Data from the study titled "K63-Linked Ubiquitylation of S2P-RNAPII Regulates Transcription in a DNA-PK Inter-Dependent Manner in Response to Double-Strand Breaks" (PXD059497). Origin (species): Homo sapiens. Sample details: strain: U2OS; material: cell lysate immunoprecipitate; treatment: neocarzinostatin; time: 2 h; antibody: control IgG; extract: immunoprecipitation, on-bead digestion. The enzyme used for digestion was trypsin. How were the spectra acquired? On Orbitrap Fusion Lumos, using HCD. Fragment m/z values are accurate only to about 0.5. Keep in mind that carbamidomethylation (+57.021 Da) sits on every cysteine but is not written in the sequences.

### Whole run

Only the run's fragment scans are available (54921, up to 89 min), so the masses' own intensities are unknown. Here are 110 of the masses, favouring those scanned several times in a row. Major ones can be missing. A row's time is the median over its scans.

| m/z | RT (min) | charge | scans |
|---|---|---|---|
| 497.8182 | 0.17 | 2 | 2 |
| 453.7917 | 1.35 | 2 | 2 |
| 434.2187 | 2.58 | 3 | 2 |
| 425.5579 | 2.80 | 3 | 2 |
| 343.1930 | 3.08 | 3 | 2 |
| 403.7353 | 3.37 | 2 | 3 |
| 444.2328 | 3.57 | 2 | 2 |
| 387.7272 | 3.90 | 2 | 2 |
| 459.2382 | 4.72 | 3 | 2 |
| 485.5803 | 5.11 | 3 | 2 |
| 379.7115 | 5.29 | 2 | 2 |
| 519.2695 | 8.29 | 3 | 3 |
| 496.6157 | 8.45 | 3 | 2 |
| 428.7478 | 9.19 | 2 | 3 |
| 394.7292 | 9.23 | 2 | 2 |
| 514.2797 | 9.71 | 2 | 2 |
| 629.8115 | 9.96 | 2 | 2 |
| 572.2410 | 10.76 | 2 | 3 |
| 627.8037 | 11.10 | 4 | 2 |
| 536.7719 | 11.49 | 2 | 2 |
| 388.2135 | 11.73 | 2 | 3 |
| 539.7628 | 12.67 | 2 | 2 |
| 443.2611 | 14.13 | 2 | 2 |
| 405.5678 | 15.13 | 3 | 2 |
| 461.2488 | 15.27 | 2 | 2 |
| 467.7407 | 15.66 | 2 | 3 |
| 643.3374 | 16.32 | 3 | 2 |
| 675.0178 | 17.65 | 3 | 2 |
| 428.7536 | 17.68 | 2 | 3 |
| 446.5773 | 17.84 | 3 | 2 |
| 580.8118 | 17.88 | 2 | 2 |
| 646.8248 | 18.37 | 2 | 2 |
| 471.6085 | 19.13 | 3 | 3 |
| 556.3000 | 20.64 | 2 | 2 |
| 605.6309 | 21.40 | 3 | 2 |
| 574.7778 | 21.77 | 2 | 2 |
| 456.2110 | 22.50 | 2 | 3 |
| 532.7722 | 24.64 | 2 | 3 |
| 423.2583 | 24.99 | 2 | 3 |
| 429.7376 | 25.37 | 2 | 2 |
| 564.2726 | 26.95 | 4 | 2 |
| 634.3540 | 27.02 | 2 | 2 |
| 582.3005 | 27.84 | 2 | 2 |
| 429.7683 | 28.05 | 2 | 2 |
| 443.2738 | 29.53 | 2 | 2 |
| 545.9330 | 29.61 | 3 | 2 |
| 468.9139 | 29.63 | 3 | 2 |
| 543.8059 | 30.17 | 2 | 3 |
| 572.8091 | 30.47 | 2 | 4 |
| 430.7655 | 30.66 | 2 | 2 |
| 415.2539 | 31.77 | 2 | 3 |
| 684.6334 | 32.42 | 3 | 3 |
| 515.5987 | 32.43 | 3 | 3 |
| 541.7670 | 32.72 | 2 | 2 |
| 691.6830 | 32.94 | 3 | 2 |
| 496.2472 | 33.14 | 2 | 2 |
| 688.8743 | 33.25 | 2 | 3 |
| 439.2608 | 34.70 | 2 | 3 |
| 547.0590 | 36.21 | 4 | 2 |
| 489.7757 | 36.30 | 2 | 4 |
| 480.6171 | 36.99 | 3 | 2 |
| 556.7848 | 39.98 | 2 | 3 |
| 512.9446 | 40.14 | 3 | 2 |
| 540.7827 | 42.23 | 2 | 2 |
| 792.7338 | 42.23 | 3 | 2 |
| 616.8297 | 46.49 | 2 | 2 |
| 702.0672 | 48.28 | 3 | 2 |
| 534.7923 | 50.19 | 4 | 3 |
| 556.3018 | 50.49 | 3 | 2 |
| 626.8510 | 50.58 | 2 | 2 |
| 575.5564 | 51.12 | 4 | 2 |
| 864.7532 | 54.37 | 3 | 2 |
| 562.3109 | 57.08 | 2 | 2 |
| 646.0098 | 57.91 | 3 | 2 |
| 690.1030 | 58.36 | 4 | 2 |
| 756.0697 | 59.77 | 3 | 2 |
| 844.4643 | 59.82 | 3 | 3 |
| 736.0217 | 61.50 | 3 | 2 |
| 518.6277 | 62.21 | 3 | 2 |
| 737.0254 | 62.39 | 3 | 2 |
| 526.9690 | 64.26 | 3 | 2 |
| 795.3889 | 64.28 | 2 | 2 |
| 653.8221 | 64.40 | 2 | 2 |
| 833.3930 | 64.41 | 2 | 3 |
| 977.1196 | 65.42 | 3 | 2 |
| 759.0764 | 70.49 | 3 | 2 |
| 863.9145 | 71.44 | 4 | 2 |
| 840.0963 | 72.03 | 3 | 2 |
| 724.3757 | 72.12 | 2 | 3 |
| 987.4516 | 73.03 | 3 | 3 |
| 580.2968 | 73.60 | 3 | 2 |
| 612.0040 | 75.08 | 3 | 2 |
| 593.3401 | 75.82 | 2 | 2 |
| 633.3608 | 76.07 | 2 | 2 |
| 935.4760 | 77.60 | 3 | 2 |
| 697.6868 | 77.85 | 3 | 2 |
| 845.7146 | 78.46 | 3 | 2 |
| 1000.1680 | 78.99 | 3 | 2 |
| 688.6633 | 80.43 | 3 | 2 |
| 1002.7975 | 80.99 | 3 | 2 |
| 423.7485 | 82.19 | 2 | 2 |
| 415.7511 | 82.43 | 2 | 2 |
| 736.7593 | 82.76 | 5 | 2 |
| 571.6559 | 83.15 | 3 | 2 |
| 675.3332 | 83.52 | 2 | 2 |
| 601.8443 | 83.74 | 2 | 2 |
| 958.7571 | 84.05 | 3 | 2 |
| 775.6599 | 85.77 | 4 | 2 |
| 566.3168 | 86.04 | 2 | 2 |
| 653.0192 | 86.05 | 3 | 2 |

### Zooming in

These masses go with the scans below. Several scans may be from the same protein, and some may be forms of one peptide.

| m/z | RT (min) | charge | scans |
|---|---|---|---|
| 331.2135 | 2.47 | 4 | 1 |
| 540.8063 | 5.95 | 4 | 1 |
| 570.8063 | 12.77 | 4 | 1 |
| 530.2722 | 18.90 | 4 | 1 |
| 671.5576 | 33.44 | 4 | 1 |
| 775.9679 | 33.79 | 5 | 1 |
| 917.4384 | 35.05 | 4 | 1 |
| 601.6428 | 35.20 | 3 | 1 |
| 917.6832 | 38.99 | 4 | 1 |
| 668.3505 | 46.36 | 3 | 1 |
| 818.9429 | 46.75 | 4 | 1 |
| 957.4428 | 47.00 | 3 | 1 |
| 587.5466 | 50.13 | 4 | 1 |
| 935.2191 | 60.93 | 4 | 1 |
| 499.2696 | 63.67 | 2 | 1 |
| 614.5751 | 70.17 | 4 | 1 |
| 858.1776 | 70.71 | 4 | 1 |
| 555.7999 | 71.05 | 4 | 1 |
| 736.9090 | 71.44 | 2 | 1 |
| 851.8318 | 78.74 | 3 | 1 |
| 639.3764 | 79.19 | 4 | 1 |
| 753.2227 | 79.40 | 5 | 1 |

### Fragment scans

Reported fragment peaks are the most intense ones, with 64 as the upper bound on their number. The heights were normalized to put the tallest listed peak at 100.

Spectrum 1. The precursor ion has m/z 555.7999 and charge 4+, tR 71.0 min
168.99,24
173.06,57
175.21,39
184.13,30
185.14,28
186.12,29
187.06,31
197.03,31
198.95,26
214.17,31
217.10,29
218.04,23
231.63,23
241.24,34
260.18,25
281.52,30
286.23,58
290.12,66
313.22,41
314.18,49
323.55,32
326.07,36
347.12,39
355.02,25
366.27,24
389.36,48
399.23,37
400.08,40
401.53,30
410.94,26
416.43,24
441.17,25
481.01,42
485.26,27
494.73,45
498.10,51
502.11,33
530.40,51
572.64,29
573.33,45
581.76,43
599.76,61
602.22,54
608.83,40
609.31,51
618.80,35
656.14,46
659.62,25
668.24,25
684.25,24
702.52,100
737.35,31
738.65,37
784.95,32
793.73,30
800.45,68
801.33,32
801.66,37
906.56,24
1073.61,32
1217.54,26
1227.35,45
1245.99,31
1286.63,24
Matched peaks:
- 572.64: y5
- 800.45: y7
- 173.06: b2
- 286.23: b3
- 530.40: b5
- 608.83: y12++ or b12-H2O++
- 801.33: y7 iso1
Proposed peptide: TALMLACEIGSSNAVEALIKK picked at isotope +1 - 80%

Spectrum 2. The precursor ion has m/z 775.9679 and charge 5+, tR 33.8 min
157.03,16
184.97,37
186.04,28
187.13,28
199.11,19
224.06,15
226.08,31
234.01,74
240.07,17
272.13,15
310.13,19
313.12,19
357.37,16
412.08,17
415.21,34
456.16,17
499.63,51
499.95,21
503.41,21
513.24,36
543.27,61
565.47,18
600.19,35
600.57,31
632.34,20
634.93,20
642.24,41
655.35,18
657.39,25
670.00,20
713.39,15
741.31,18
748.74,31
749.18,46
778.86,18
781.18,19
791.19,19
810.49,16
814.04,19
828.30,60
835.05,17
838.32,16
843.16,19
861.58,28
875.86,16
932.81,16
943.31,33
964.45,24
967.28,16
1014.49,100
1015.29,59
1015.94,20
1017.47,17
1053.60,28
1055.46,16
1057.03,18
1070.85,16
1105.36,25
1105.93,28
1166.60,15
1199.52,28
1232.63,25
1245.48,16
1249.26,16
Matched peaks:
- 234.01: y2
- 543.27: y5
- 272.13: y5++
- 1014.49: y10
- 1199.52: y12
- 600.19: y12++
- 748.74: y15++
- 1057.03: y21++
- 184.97: b2
- 313.12: b3
- 513.24: b5
- 642.24: b6
- 357.37: b7++
- 828.30: b8
- 1105.36: b20++
- 157.03: a2 or b3++
- 1015.29: y10 iso1
Proposed peptide: SPKEAEADLSFDSYHSTQTDLGPSLGKPGETSPPDSK - 90%

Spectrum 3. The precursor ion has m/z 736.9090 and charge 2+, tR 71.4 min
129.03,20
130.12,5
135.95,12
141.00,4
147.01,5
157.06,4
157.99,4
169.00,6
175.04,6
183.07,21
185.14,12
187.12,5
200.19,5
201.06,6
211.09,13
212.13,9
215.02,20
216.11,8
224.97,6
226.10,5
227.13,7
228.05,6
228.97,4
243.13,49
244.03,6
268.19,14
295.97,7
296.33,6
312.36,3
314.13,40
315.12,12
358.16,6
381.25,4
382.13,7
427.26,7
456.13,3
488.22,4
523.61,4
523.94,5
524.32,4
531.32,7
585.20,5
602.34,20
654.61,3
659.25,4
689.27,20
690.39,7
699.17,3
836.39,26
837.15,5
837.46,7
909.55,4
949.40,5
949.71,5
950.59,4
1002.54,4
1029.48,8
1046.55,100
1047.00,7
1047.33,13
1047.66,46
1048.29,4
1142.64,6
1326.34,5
Matched peaks:
- 175.04: y1
- 602.34: y6
- 689.27: y7
- 836.39: y8
- 1046.55: y10
- 523.94: y10++
- 243.13: b2
- 314.13: b3
- 427.26: b4
- 524.32: b5
- 157.06: y1-H2O
- 157.99: y1-NH3
- 488.22: y5-NH3
- 585.20: y6-NH3
- 1029.48: y10-NH3
- 1142.64: y11-NH3
- 215.02: a2
- 690.39: y7 iso1
Proposed peptide: ELALPLFSPATASR - 99%

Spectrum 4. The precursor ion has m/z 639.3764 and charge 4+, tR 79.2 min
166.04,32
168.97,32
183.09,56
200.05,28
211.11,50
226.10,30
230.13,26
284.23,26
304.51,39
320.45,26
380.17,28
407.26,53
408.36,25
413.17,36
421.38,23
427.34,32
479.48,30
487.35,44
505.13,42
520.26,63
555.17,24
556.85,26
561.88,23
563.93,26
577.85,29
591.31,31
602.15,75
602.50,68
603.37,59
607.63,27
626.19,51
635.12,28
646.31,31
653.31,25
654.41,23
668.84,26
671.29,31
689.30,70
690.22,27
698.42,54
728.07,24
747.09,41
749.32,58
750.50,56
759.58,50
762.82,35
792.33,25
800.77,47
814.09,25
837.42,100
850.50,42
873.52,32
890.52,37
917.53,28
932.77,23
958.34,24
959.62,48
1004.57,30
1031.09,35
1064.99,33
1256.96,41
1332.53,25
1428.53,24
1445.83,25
Matched peaks:
- 505.13: y5
- 602.15: y6
- 689.30: y7
- 800.77: y15++
- 1004.57: y19++
- 168.97: b2
- 646.31: b7
- 759.58: b8
- 380.17: b8++
- 698.42: b14++
- 728.07: y14-H2O++
- 653.31: b13-H2O++
- 690.22: y7 iso1
Proposed peptide: APAPPLVLPPKELALPLFSPATASR picked at isotope +1 - 90%

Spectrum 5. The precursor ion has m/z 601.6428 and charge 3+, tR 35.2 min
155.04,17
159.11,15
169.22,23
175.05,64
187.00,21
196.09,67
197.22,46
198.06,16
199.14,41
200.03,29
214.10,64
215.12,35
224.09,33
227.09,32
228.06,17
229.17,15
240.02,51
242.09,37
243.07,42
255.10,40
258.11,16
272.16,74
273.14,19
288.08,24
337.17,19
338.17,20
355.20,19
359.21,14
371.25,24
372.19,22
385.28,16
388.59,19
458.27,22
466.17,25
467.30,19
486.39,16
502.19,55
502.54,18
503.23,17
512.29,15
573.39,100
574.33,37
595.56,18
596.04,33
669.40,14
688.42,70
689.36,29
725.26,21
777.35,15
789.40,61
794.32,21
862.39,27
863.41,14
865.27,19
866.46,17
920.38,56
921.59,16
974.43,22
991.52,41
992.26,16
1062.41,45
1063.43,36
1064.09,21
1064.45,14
Matched peaks:
- 175.05: y1
- 272.16: y2
- 371.25: y3
- 502.19: y4
- 573.39: y5
- 688.42: y6
- 789.40: y7
- 920.38: y8
- 991.52: y9
- 1062.41: y10
- 725.26: y13++
- 242.09: b2
- 355.20: b3
- 224.09: b2-H2O
- 337.17: b3-H2O
- 338.17: b3-NH3
- 466.17: b4-H2O
- 794.32: b7-H2O
- 214.10: a2
- 574.33: y5 iso1
- 689.36: y6 iso1
- 1063.43: y10 iso1
Proposed peptide: QLLEEKAAMTDAMVPR - 99%

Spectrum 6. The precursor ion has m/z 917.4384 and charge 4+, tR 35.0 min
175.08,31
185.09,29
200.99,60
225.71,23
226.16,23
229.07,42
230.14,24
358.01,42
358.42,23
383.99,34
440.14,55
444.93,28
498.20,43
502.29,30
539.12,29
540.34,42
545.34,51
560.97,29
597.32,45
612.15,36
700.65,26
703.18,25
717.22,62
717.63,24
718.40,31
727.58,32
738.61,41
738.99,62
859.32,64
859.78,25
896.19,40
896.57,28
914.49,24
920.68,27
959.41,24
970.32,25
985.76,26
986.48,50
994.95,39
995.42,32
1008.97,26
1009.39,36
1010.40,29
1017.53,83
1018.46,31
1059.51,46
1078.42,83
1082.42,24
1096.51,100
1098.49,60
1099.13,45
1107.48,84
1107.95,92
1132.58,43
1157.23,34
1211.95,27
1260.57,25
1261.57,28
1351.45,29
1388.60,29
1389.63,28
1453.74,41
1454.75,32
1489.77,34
Matched peaks:
- 175.08: y1
- 545.34: y4
- 717.22: y6
- 1017.53: y9
- 1132.58: y10
- 1260.57: y11
- 1388.60: y12
- 1489.77: y13
- 994.95: y18++
- 1059.51: y19++
- 1107.95: y20++
- 738.99: y20+++
- 440.14: b4
- 539.12: b5
- 1009.39: b10
- 1096.51: b11
- 597.32: b12++
- 1453.74: b14
- 727.58: b14++
- 1018.46: y9 iso1
- 1389.63: y12 iso1
- 1454.75: b14 iso1
Proposed peptide: TSNHVGNGEISPMEPQGTLDITQQDTAKGDQLER - 99%

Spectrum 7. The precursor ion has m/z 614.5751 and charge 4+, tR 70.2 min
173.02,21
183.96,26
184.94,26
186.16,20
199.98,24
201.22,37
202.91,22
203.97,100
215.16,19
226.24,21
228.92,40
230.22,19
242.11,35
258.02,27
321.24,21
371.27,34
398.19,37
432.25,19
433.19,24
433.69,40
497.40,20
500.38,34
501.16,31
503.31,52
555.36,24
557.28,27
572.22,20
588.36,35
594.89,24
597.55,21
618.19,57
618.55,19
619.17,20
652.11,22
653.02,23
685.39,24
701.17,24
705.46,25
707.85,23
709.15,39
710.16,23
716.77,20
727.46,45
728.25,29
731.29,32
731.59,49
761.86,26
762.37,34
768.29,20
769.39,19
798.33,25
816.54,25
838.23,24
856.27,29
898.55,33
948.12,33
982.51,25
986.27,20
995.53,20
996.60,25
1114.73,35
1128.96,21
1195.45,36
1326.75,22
Matched peaks:
- 203.97: y2
- 588.36: y6
- 230.22: b2
- 727.46: b6
Proposed peptide: NDDRLLQAVENGDAEKVASLLGK - 90%

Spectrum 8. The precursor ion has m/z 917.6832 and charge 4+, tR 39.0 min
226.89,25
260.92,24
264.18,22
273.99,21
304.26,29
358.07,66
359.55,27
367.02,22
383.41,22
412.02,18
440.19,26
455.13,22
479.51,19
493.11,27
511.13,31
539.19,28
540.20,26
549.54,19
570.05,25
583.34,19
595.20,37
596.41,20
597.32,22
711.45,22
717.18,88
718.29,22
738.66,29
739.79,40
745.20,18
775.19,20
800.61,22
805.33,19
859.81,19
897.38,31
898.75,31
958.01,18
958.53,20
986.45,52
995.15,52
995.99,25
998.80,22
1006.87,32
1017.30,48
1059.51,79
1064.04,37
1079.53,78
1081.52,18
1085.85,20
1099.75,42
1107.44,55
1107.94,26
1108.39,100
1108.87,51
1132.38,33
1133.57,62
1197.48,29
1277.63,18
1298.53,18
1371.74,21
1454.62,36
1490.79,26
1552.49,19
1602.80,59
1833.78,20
Relative to scan 6, this peptide measures about 0.98 Da heavier. The peaks in common include scan 6's b4, b5, y6, y9, y10, y18++ and y19++.
Matched peaks:
- 304.26: y2
- 717.18: y6
- 359.55: y6++
- 1017.30: y9
- 1132.38: y10
- 1602.80: y14
- 995.15: y18++
- 1059.51: y19++
- 1107.44: y20++
- 440.19: b4
- 539.19: b5
- 711.45: b7
- 897.38: b9
- 549.54: b11++
- 1454.62: b14
- 1371.74: y12-NH3
- 1079.53: b11-H2O
- 859.81: b17-H2O++ or y15++
- 718.29: y6 iso1
Proposed peptide: TSNHVGN[Deamidated]GEISPMEPQGTLDITQQDTAKGDQLER - 90%

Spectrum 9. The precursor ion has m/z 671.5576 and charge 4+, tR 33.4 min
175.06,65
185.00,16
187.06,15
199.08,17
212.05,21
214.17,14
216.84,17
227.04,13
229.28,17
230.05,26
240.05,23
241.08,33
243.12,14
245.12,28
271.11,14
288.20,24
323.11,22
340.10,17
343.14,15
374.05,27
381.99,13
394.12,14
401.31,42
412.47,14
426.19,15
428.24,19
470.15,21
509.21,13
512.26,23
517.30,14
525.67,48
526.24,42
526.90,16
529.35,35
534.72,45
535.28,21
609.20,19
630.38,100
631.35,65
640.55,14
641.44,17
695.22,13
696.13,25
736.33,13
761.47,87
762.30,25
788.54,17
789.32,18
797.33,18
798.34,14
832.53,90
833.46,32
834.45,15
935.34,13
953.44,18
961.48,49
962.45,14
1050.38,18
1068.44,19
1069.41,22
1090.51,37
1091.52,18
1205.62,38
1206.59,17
Matched peaks:
- 175.06: y1
- 288.20: y2
- 401.31: y3
- 529.35: y4
- 630.38: y5
- 761.47: y6
- 832.53: y7
- 961.48: y8
- 1090.51: y9
- 1205.62: y10
- 187.06: b3++
- 953.44: b8
- 1068.44: b9
- 534.72: b9++
- 640.55: b11++
- 470.15: b12+++
- 240.05: b2-H2O
- 241.08: b2-NH3
- 935.34: b8-H2O
- 1050.38: b9-H2O
- 788.54: b14-H2O++
- 230.05: a2
- 797.33: b14++ or a7
- 762.30: y6 iso1
- 833.46: y7 iso1
- 962.45: y8 iso1
- 1091.52: y9 iso1
- 1206.59: y10 iso1
Proposed peptide: EKDSPHMQDPNQADEEAMTQIIR - 99%

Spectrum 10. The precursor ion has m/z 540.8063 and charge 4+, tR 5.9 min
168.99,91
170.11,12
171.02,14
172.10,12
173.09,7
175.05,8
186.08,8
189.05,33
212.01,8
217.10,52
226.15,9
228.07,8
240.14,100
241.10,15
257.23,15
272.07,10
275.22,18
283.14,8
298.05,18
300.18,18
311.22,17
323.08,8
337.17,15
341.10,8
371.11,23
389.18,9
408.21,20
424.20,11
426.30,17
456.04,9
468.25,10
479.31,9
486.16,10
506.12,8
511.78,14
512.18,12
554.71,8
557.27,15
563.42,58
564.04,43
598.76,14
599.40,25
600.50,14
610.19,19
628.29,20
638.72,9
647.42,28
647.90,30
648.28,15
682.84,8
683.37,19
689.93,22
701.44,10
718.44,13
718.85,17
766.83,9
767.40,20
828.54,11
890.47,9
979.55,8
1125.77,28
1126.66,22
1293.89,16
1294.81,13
Matched peaks:
- 275.22: y2
- 599.40: y5
- 828.54: y7
- 1125.77: y10
- 563.42: y10++
- 598.76: y11++
- 1293.89: y12
- 647.42: y12++
- 682.84: y13++
- 718.85: y14++
- 767.40: y15++
- 511.78: y15+++
- 217.10: b2
- 389.18: b4
- 486.16: b5
- 557.27: b6
- 628.29: b7
- 257.23: y2-H2O
- 371.11: b4-H2O
- 468.25: b5-H2O
- 189.05: a2
- 300.18: y5++ or b3-H2O
- 479.31: y8++ or y14+++
- 1126.66: y10 iso1
- 1294.81: y12 iso1
Proposed peptide: SETAPAAPAAPAPAEKTPVKKK - 99%

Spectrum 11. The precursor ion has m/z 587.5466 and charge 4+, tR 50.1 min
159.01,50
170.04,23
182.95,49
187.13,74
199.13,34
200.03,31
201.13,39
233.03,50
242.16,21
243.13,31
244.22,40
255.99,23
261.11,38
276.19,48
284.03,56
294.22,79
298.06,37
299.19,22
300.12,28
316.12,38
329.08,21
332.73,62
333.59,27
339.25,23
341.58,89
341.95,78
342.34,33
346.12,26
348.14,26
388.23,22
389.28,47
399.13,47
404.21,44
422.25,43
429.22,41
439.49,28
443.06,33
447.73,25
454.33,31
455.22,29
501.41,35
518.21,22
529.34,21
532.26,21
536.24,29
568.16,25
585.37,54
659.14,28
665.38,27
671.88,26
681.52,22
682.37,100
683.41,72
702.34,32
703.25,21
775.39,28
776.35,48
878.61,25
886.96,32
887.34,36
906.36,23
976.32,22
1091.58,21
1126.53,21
Matched peaks:
- 294.22: y2
- 422.25: y3
- 585.37: y4
- 682.37: y5
- 1126.53: y9
- 887.34: y14++
- 261.11: b2
- 776.35: b12++
- 276.19: y2-H2O
- 404.21: y3-H2O
- 665.38: y5-NH3
- 243.13: b2-H2O
- 429.22: b3-H2O
- 233.03: a2
- 159.01: imm. W
Proposed peptide: YPWKEFLKEEEADPYKFK - 99%

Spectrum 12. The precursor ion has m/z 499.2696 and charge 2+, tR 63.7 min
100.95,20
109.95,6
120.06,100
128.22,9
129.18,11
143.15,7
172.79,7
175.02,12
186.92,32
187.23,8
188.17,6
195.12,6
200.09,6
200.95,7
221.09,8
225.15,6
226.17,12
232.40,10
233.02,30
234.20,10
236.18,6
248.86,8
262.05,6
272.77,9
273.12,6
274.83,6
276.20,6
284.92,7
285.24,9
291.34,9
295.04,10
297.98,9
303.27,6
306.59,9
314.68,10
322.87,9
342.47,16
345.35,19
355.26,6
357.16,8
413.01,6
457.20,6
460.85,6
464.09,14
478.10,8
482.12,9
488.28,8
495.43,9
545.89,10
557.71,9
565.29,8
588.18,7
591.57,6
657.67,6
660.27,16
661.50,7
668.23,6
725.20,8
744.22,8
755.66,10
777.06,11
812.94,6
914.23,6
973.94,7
Matched peaks: nothing assigned
Proposed peptide: unknown

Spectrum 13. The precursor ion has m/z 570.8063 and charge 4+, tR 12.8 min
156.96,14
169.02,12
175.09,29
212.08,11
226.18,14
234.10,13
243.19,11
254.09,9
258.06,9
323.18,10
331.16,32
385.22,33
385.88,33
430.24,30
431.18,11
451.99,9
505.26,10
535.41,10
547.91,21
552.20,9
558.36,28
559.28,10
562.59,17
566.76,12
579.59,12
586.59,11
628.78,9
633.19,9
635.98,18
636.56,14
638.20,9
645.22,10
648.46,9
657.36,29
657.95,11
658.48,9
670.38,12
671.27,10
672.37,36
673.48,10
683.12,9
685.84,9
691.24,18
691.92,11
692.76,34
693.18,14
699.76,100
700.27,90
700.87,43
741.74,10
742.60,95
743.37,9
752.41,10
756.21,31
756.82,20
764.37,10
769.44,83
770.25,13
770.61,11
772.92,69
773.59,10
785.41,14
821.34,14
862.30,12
Matched peaks:
- 175.09: y1
- 331.16: y3
- 430.24: y4
- 558.36: y5
- 672.37: y6
- 769.44: y7
- 385.22: y7++
- 254.09: b2
- 785.41: b7
- 635.98: b11++
- 699.76: b13++
- 756.21: b14++
- 752.41: y7-NH3
- 552.20: b5-NH3
- 226.18: a2
- 670.38: b6 or y13++
- 431.18: y4 iso1
- 559.28: y5 iso1
- 673.48: y6 iso1
- 770.25: y7 iso1
Proposed peptide: RPAEDTDRETVAGIPNKVGVR - 99%

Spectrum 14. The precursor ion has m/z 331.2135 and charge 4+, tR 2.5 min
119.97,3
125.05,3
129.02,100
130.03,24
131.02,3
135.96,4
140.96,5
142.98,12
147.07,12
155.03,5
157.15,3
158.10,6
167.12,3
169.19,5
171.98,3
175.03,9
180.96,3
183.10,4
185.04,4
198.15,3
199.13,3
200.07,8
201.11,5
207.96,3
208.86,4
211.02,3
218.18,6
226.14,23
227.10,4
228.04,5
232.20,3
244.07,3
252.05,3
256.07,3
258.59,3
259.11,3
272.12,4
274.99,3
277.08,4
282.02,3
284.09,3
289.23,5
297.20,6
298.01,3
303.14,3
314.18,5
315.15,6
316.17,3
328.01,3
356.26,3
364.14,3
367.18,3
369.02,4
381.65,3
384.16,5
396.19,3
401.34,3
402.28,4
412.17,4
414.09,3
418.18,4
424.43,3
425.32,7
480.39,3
Matched peaks:
- 147.07: y1
- 218.18: y2
- 315.15: y3
- 402.28: y4
- 142.98: b2
- 129.02: y1-H2O
- 200.07: y2-H2O
Proposed peptide: AAKPKKAPKSPAK - 99%

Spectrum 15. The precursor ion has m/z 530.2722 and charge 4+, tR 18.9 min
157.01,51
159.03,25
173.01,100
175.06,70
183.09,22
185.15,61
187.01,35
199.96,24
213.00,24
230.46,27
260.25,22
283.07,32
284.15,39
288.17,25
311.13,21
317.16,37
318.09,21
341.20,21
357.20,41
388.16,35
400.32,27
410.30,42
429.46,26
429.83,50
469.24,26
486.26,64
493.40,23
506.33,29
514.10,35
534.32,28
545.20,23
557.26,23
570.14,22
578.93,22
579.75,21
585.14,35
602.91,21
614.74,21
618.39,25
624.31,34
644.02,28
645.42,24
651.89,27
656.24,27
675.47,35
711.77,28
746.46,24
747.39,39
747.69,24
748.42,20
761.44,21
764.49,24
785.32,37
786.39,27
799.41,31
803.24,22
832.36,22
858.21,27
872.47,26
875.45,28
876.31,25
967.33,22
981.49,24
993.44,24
Matched peaks:
- 175.06: y1
- 317.16: y3
- 159.03: y3++
- 645.42: y6
- 746.46: y7
- 875.45: y8
- 545.20: y15+++
- 357.20: b3
- 486.26: b4
- 656.24: b6
- 785.32: b7
- 493.40: b9++
- 157.01: y1-H2O
- 469.24: b4-NH3
- 557.26: a5
Proposed peptide: SRLEVAEAEEEETSIKAAR - 99%

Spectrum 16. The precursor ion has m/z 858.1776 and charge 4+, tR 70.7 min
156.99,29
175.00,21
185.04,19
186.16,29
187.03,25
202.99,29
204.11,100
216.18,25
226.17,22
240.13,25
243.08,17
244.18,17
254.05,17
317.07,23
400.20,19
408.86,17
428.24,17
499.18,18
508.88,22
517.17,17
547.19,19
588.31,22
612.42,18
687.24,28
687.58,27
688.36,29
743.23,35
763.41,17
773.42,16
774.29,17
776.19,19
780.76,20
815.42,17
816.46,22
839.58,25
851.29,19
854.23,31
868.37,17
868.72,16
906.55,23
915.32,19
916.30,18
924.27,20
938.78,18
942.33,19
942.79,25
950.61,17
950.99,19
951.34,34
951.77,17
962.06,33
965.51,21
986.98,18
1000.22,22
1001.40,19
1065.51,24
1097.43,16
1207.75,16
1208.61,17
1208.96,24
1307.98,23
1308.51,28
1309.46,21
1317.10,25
Matched peaks:
- 204.11: y2
- 317.07: y3
- 517.17: y5
- 588.31: y6
- 687.24: y7
- 815.42: y8
- 743.23: y21+++
- 962.06: y26+++
- 202.99: b2
- 547.19: b5
- 851.29: b14++
- 951.34: b16++
- 1308.51: b23++
- 186.16: y2-H2O
- 185.04: b2-H2O
- 906.55: b15-H2O++
- 175.00: a2
- 915.32: b15++ or b24+++
Proposed peptide: SDTNEWNKNDDRLLQAVENGDAEKVASLLGK - 99%

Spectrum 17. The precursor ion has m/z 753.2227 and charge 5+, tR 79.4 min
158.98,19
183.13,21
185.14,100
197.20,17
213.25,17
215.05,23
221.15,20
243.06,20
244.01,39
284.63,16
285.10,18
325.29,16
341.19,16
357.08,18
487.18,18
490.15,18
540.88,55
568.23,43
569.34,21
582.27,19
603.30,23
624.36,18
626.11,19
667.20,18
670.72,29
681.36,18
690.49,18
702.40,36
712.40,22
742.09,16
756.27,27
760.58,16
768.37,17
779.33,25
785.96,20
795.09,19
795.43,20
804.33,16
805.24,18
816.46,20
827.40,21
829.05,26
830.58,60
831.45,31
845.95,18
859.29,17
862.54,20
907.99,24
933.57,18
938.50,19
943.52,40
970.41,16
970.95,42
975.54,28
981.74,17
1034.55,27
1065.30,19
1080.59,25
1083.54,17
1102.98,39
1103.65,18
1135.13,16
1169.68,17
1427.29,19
Matched peaks:
- 490.15: y4
- 603.30: y5
- 702.40: y6
- 830.58: y7
- 943.52: y8
- 1080.59: y9
- 540.88: y9++
- 970.95: y17++
- 1034.55: y18++
- 1102.98: y29+++
- 213.25: b2
- 690.49: b12++
- 1169.68: b21++
- 185.14: a2
- 831.45: y7 iso1
Proposed peptide: VLNELTQLKQLVDAQKENSVSITEHLQVITTLR picked at isotope +1 - 99%

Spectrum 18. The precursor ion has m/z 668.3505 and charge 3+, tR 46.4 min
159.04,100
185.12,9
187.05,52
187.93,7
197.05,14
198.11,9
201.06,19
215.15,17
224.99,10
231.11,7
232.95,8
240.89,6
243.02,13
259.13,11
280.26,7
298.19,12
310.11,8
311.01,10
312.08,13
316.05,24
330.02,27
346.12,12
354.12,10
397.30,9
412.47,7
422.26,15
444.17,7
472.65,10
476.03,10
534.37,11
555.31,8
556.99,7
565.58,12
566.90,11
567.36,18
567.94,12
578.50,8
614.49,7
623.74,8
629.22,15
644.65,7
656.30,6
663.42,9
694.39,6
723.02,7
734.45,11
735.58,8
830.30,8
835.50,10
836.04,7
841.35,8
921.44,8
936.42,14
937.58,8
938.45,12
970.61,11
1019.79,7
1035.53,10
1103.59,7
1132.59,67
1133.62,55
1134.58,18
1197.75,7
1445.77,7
Matched peaks:
- 346.12: y3
- 663.42: y6
- 734.45: y7
- 936.42: y9
- 1035.53: y10
- 1132.59: y11
- 566.90: y11++
- 623.74: y12++
- 1445.77: y14
- 187.05: b2
- 316.05: b3
- 215.15: b4++
- 614.49: y12-H2O++
- 159.04: a2
- 534.37: b10++ or y5
- 835.50: y8 or y16-H2O++
- 937.58: y9 iso1
- 1133.62: y11 iso1
Proposed peptide: SVELEEALPVTTAEGMAKK - 99%

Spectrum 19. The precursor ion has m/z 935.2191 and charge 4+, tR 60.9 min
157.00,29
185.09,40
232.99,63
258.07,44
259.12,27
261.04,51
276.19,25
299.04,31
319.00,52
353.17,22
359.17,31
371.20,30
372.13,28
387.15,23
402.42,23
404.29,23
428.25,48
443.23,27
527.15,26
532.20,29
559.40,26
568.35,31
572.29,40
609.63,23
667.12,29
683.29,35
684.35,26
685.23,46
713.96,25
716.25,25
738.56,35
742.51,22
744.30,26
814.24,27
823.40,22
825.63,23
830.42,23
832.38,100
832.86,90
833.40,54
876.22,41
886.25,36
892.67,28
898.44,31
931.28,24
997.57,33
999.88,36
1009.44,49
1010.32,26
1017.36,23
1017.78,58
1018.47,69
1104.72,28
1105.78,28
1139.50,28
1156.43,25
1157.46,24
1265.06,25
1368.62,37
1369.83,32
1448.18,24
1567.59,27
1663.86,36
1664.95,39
Matched peaks:
- 276.19: y2
- 568.35: y4
- 667.12: y5
- 1368.62: y11
- 1663.86: y14
- 832.38: y14++
- 876.22: y15++
- 1017.78: y18++
- 1104.72: y20++
- 1009.44: b10
- 1156.43: b11
- 387.15: y3-H2O
- 683.29: b7-H2O
- 1139.50: b11-NH3
- 1010.32: b10 iso1
- 1664.95: y14 iso1
Proposed peptide: LGTPSNMPPNFPYISSPSVSPPTPEPLHKVYEEK picked at isotope +1 - 85%

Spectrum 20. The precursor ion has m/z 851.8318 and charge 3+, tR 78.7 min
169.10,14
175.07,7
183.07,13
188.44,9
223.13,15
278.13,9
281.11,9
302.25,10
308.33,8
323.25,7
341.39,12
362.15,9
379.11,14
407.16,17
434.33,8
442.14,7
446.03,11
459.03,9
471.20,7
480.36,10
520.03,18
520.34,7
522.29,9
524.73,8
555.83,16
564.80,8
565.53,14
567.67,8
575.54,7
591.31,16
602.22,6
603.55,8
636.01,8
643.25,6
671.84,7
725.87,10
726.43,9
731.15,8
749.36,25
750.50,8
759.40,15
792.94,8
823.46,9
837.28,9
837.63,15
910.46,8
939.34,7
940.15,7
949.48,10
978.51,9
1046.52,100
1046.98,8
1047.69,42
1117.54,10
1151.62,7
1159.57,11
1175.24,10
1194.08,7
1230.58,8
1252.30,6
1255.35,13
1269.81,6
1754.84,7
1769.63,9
Relative to scan 3, this peptide measures about 1080.67 Da heavier. Shared peaks include scan 3's y1, y6 and y10.
Matched peaks:
- 175.07: y1
- 602.22: y6
- 949.48: y9
- 1046.52: y10
- 1159.57: y11
- 1230.58: y12
- 169.10: b2
- 759.40: b8
Proposed peptide: APAPPLVLPPKELALPLFSPATASR - 90%

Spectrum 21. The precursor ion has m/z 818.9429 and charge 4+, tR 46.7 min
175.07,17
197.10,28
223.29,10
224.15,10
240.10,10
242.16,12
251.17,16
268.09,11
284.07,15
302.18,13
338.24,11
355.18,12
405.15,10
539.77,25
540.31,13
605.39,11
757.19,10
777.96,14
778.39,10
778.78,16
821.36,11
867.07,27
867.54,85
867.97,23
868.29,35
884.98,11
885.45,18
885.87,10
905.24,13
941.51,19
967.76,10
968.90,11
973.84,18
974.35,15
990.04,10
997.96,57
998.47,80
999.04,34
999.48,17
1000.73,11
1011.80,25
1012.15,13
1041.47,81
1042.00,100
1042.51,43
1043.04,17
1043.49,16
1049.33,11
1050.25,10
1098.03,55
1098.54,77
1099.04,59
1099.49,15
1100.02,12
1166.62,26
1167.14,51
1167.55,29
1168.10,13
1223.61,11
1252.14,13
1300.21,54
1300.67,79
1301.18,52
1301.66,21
Matched peaks:
- 175.07: y1
- 757.19: y12++
- 885.45: y14++
- 998.47: y16++
- 1042.00: y17++
- 1098.54: y18++
- 1166.62: y19++
- 778.39: y19+++
- 1223.61: y20++
- 1252.14: y21++
- 1300.67: y22++
- 867.54: y22+++
- 973.84: y25+++
- 242.16: b2
- 355.18: b3
- 941.51: b9
- 539.77: b10++
- 224.15: b2-H2O
Proposed peptide: KLISTMPGIHLSPEQQQQQLQSLREQVR - 99%

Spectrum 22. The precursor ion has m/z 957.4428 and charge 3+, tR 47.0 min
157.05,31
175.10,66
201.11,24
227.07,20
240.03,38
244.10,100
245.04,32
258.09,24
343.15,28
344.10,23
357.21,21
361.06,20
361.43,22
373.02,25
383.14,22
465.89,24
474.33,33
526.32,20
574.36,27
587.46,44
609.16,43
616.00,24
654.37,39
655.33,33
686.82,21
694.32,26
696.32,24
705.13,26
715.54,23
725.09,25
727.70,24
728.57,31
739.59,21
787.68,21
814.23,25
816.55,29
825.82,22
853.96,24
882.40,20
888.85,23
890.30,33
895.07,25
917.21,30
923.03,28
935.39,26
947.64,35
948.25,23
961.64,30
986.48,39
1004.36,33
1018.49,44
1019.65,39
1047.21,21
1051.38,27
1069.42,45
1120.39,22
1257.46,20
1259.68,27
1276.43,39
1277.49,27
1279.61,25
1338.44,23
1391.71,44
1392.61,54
Matched peaks:
- 361.43: y3
- 474.33: y4
- 587.46: y5
- 715.54: y6
- 816.55: y7
- 947.64: y8
- 1018.49: y9
- 1276.43: y11
- 1391.71: y12
- 696.32: y12++
- 258.09: b2
- 373.02: b3
- 694.32: b6
- 1279.61: b11
- 343.15: y3-H2O
- 1259.68: y11-NH3
- 935.39: b8-H2O
- 1051.38: b9-NH3
- 574.36: y10++ or b10-H2O++
- 1277.49: y11 iso1
Proposed peptide: EKDSPHMQDPNQADEEAMTQIIRVS picked at isotope +1 - 99%

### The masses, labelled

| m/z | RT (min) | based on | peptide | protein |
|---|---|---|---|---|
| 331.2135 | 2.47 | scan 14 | AAKPKKAPKSPAK | H1-4 |
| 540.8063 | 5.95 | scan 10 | SETAPAAPAAPAPAEKTPVKKK | H1-4 |
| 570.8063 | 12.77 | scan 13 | RPAEDTDRETVAGIPNKVGVR | ARID2 |
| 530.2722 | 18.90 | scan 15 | SRLEVAEAEEEETSIKAAR | WDR46 |
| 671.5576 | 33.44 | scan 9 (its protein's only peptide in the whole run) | EKDSPHMQDPNQADEEAMTQIIR | NFYA (rests on one peptide) |
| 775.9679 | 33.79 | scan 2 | SPKEAEADLSFDSYHSTQTDLGPSLGKPGETSPPDSK | RAI14 |
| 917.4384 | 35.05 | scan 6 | TSNHVGNGEISPMEPQGTLDITQQDTAKGDQLER | ARID2 |
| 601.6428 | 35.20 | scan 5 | QLLEEKAAMTDAMVPR | RAI14 |
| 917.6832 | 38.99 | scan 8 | TSNHVGN[Deamidated]GEISPMEPQGTLDITQQDTAKGDQLER | ARID2 |
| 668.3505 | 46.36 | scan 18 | SVELEEALPVTTAEGMAKK | H1-10 |
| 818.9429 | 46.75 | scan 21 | KLISTMPGIHLSPEQQQQQLQSLREQVR | MED9 |
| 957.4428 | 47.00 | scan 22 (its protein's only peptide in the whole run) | EKDSPHMQDPNQADEEAMTQIIRVS picked at isotope +1 | NFYA (rests on one peptide) |
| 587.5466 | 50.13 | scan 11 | YPWKEFLKEEEADPYKFK | TAF3 |
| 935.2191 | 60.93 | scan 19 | LGTPSNMPPNFPYISSPSVSPPTPEPLHKVYEEK picked at isotope +1 | TAF3 |
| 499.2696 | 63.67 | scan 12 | no label | - |
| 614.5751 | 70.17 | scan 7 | NDDRLLQAVENGDAEKVASLLGK | RAI14 |
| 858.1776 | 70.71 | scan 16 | SDTNEWNKNDDRLLQAVENGDAEKVASLLGK | RAI14 |
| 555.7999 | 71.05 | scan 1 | TALMLACEIGSSNAVEALIKK picked at isotope +1 (uncertain) | RAI14, if the peptide is right |
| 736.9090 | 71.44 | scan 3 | ELALPLFSPATASR | TAF3 |
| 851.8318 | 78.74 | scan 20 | APAPPLVLPPKELALPLFSPATASR | TAF3 |
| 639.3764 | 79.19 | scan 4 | APAPPLVLPPKELALPLFSPATASR picked at isotope +1 | TAF3 |
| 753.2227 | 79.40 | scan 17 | VLNELTQLKQLVDAQKENSVSITEHLQVITTLR picked at isotope +1 | RAI14 |

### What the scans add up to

- Scans 2, 5, 7, 16 and 17: 5 peptides of Ankycorbin (RAI14, Q9P0K7). These scans cover residues 11-41, 374-410, 709-741 and 771-786 of its 980 residues. Scan 1 may belong here too.
- Scans 3, 4, 11, 19 and 20: 4 peptides of Transcription initiation factor TFIID subunit 3 (TAF3, Q5VWG9). These scans cover residues 479-512, 574-591 and 649-673 of its 929 residues.
- Scans 6, 8 and 13: 2 peptides of AT-rich interactive domain-containing protein 2 (ARID2, Q68CP9). These scans cover residues 1381-1414 and 1517-1537 of its 1835 residues.
- Scans 9 and 22: 2 peptides of Nuclear transcription factor Y subunit alpha (NFYA, P23511). These scans cover residues 323-347 of its 347 residues.
- Scans 10 and 14: 2 peptides of Histone H1.4 (H1-4, P10412). These scans cover residues 2-23 and 178-190 of its 219 residues.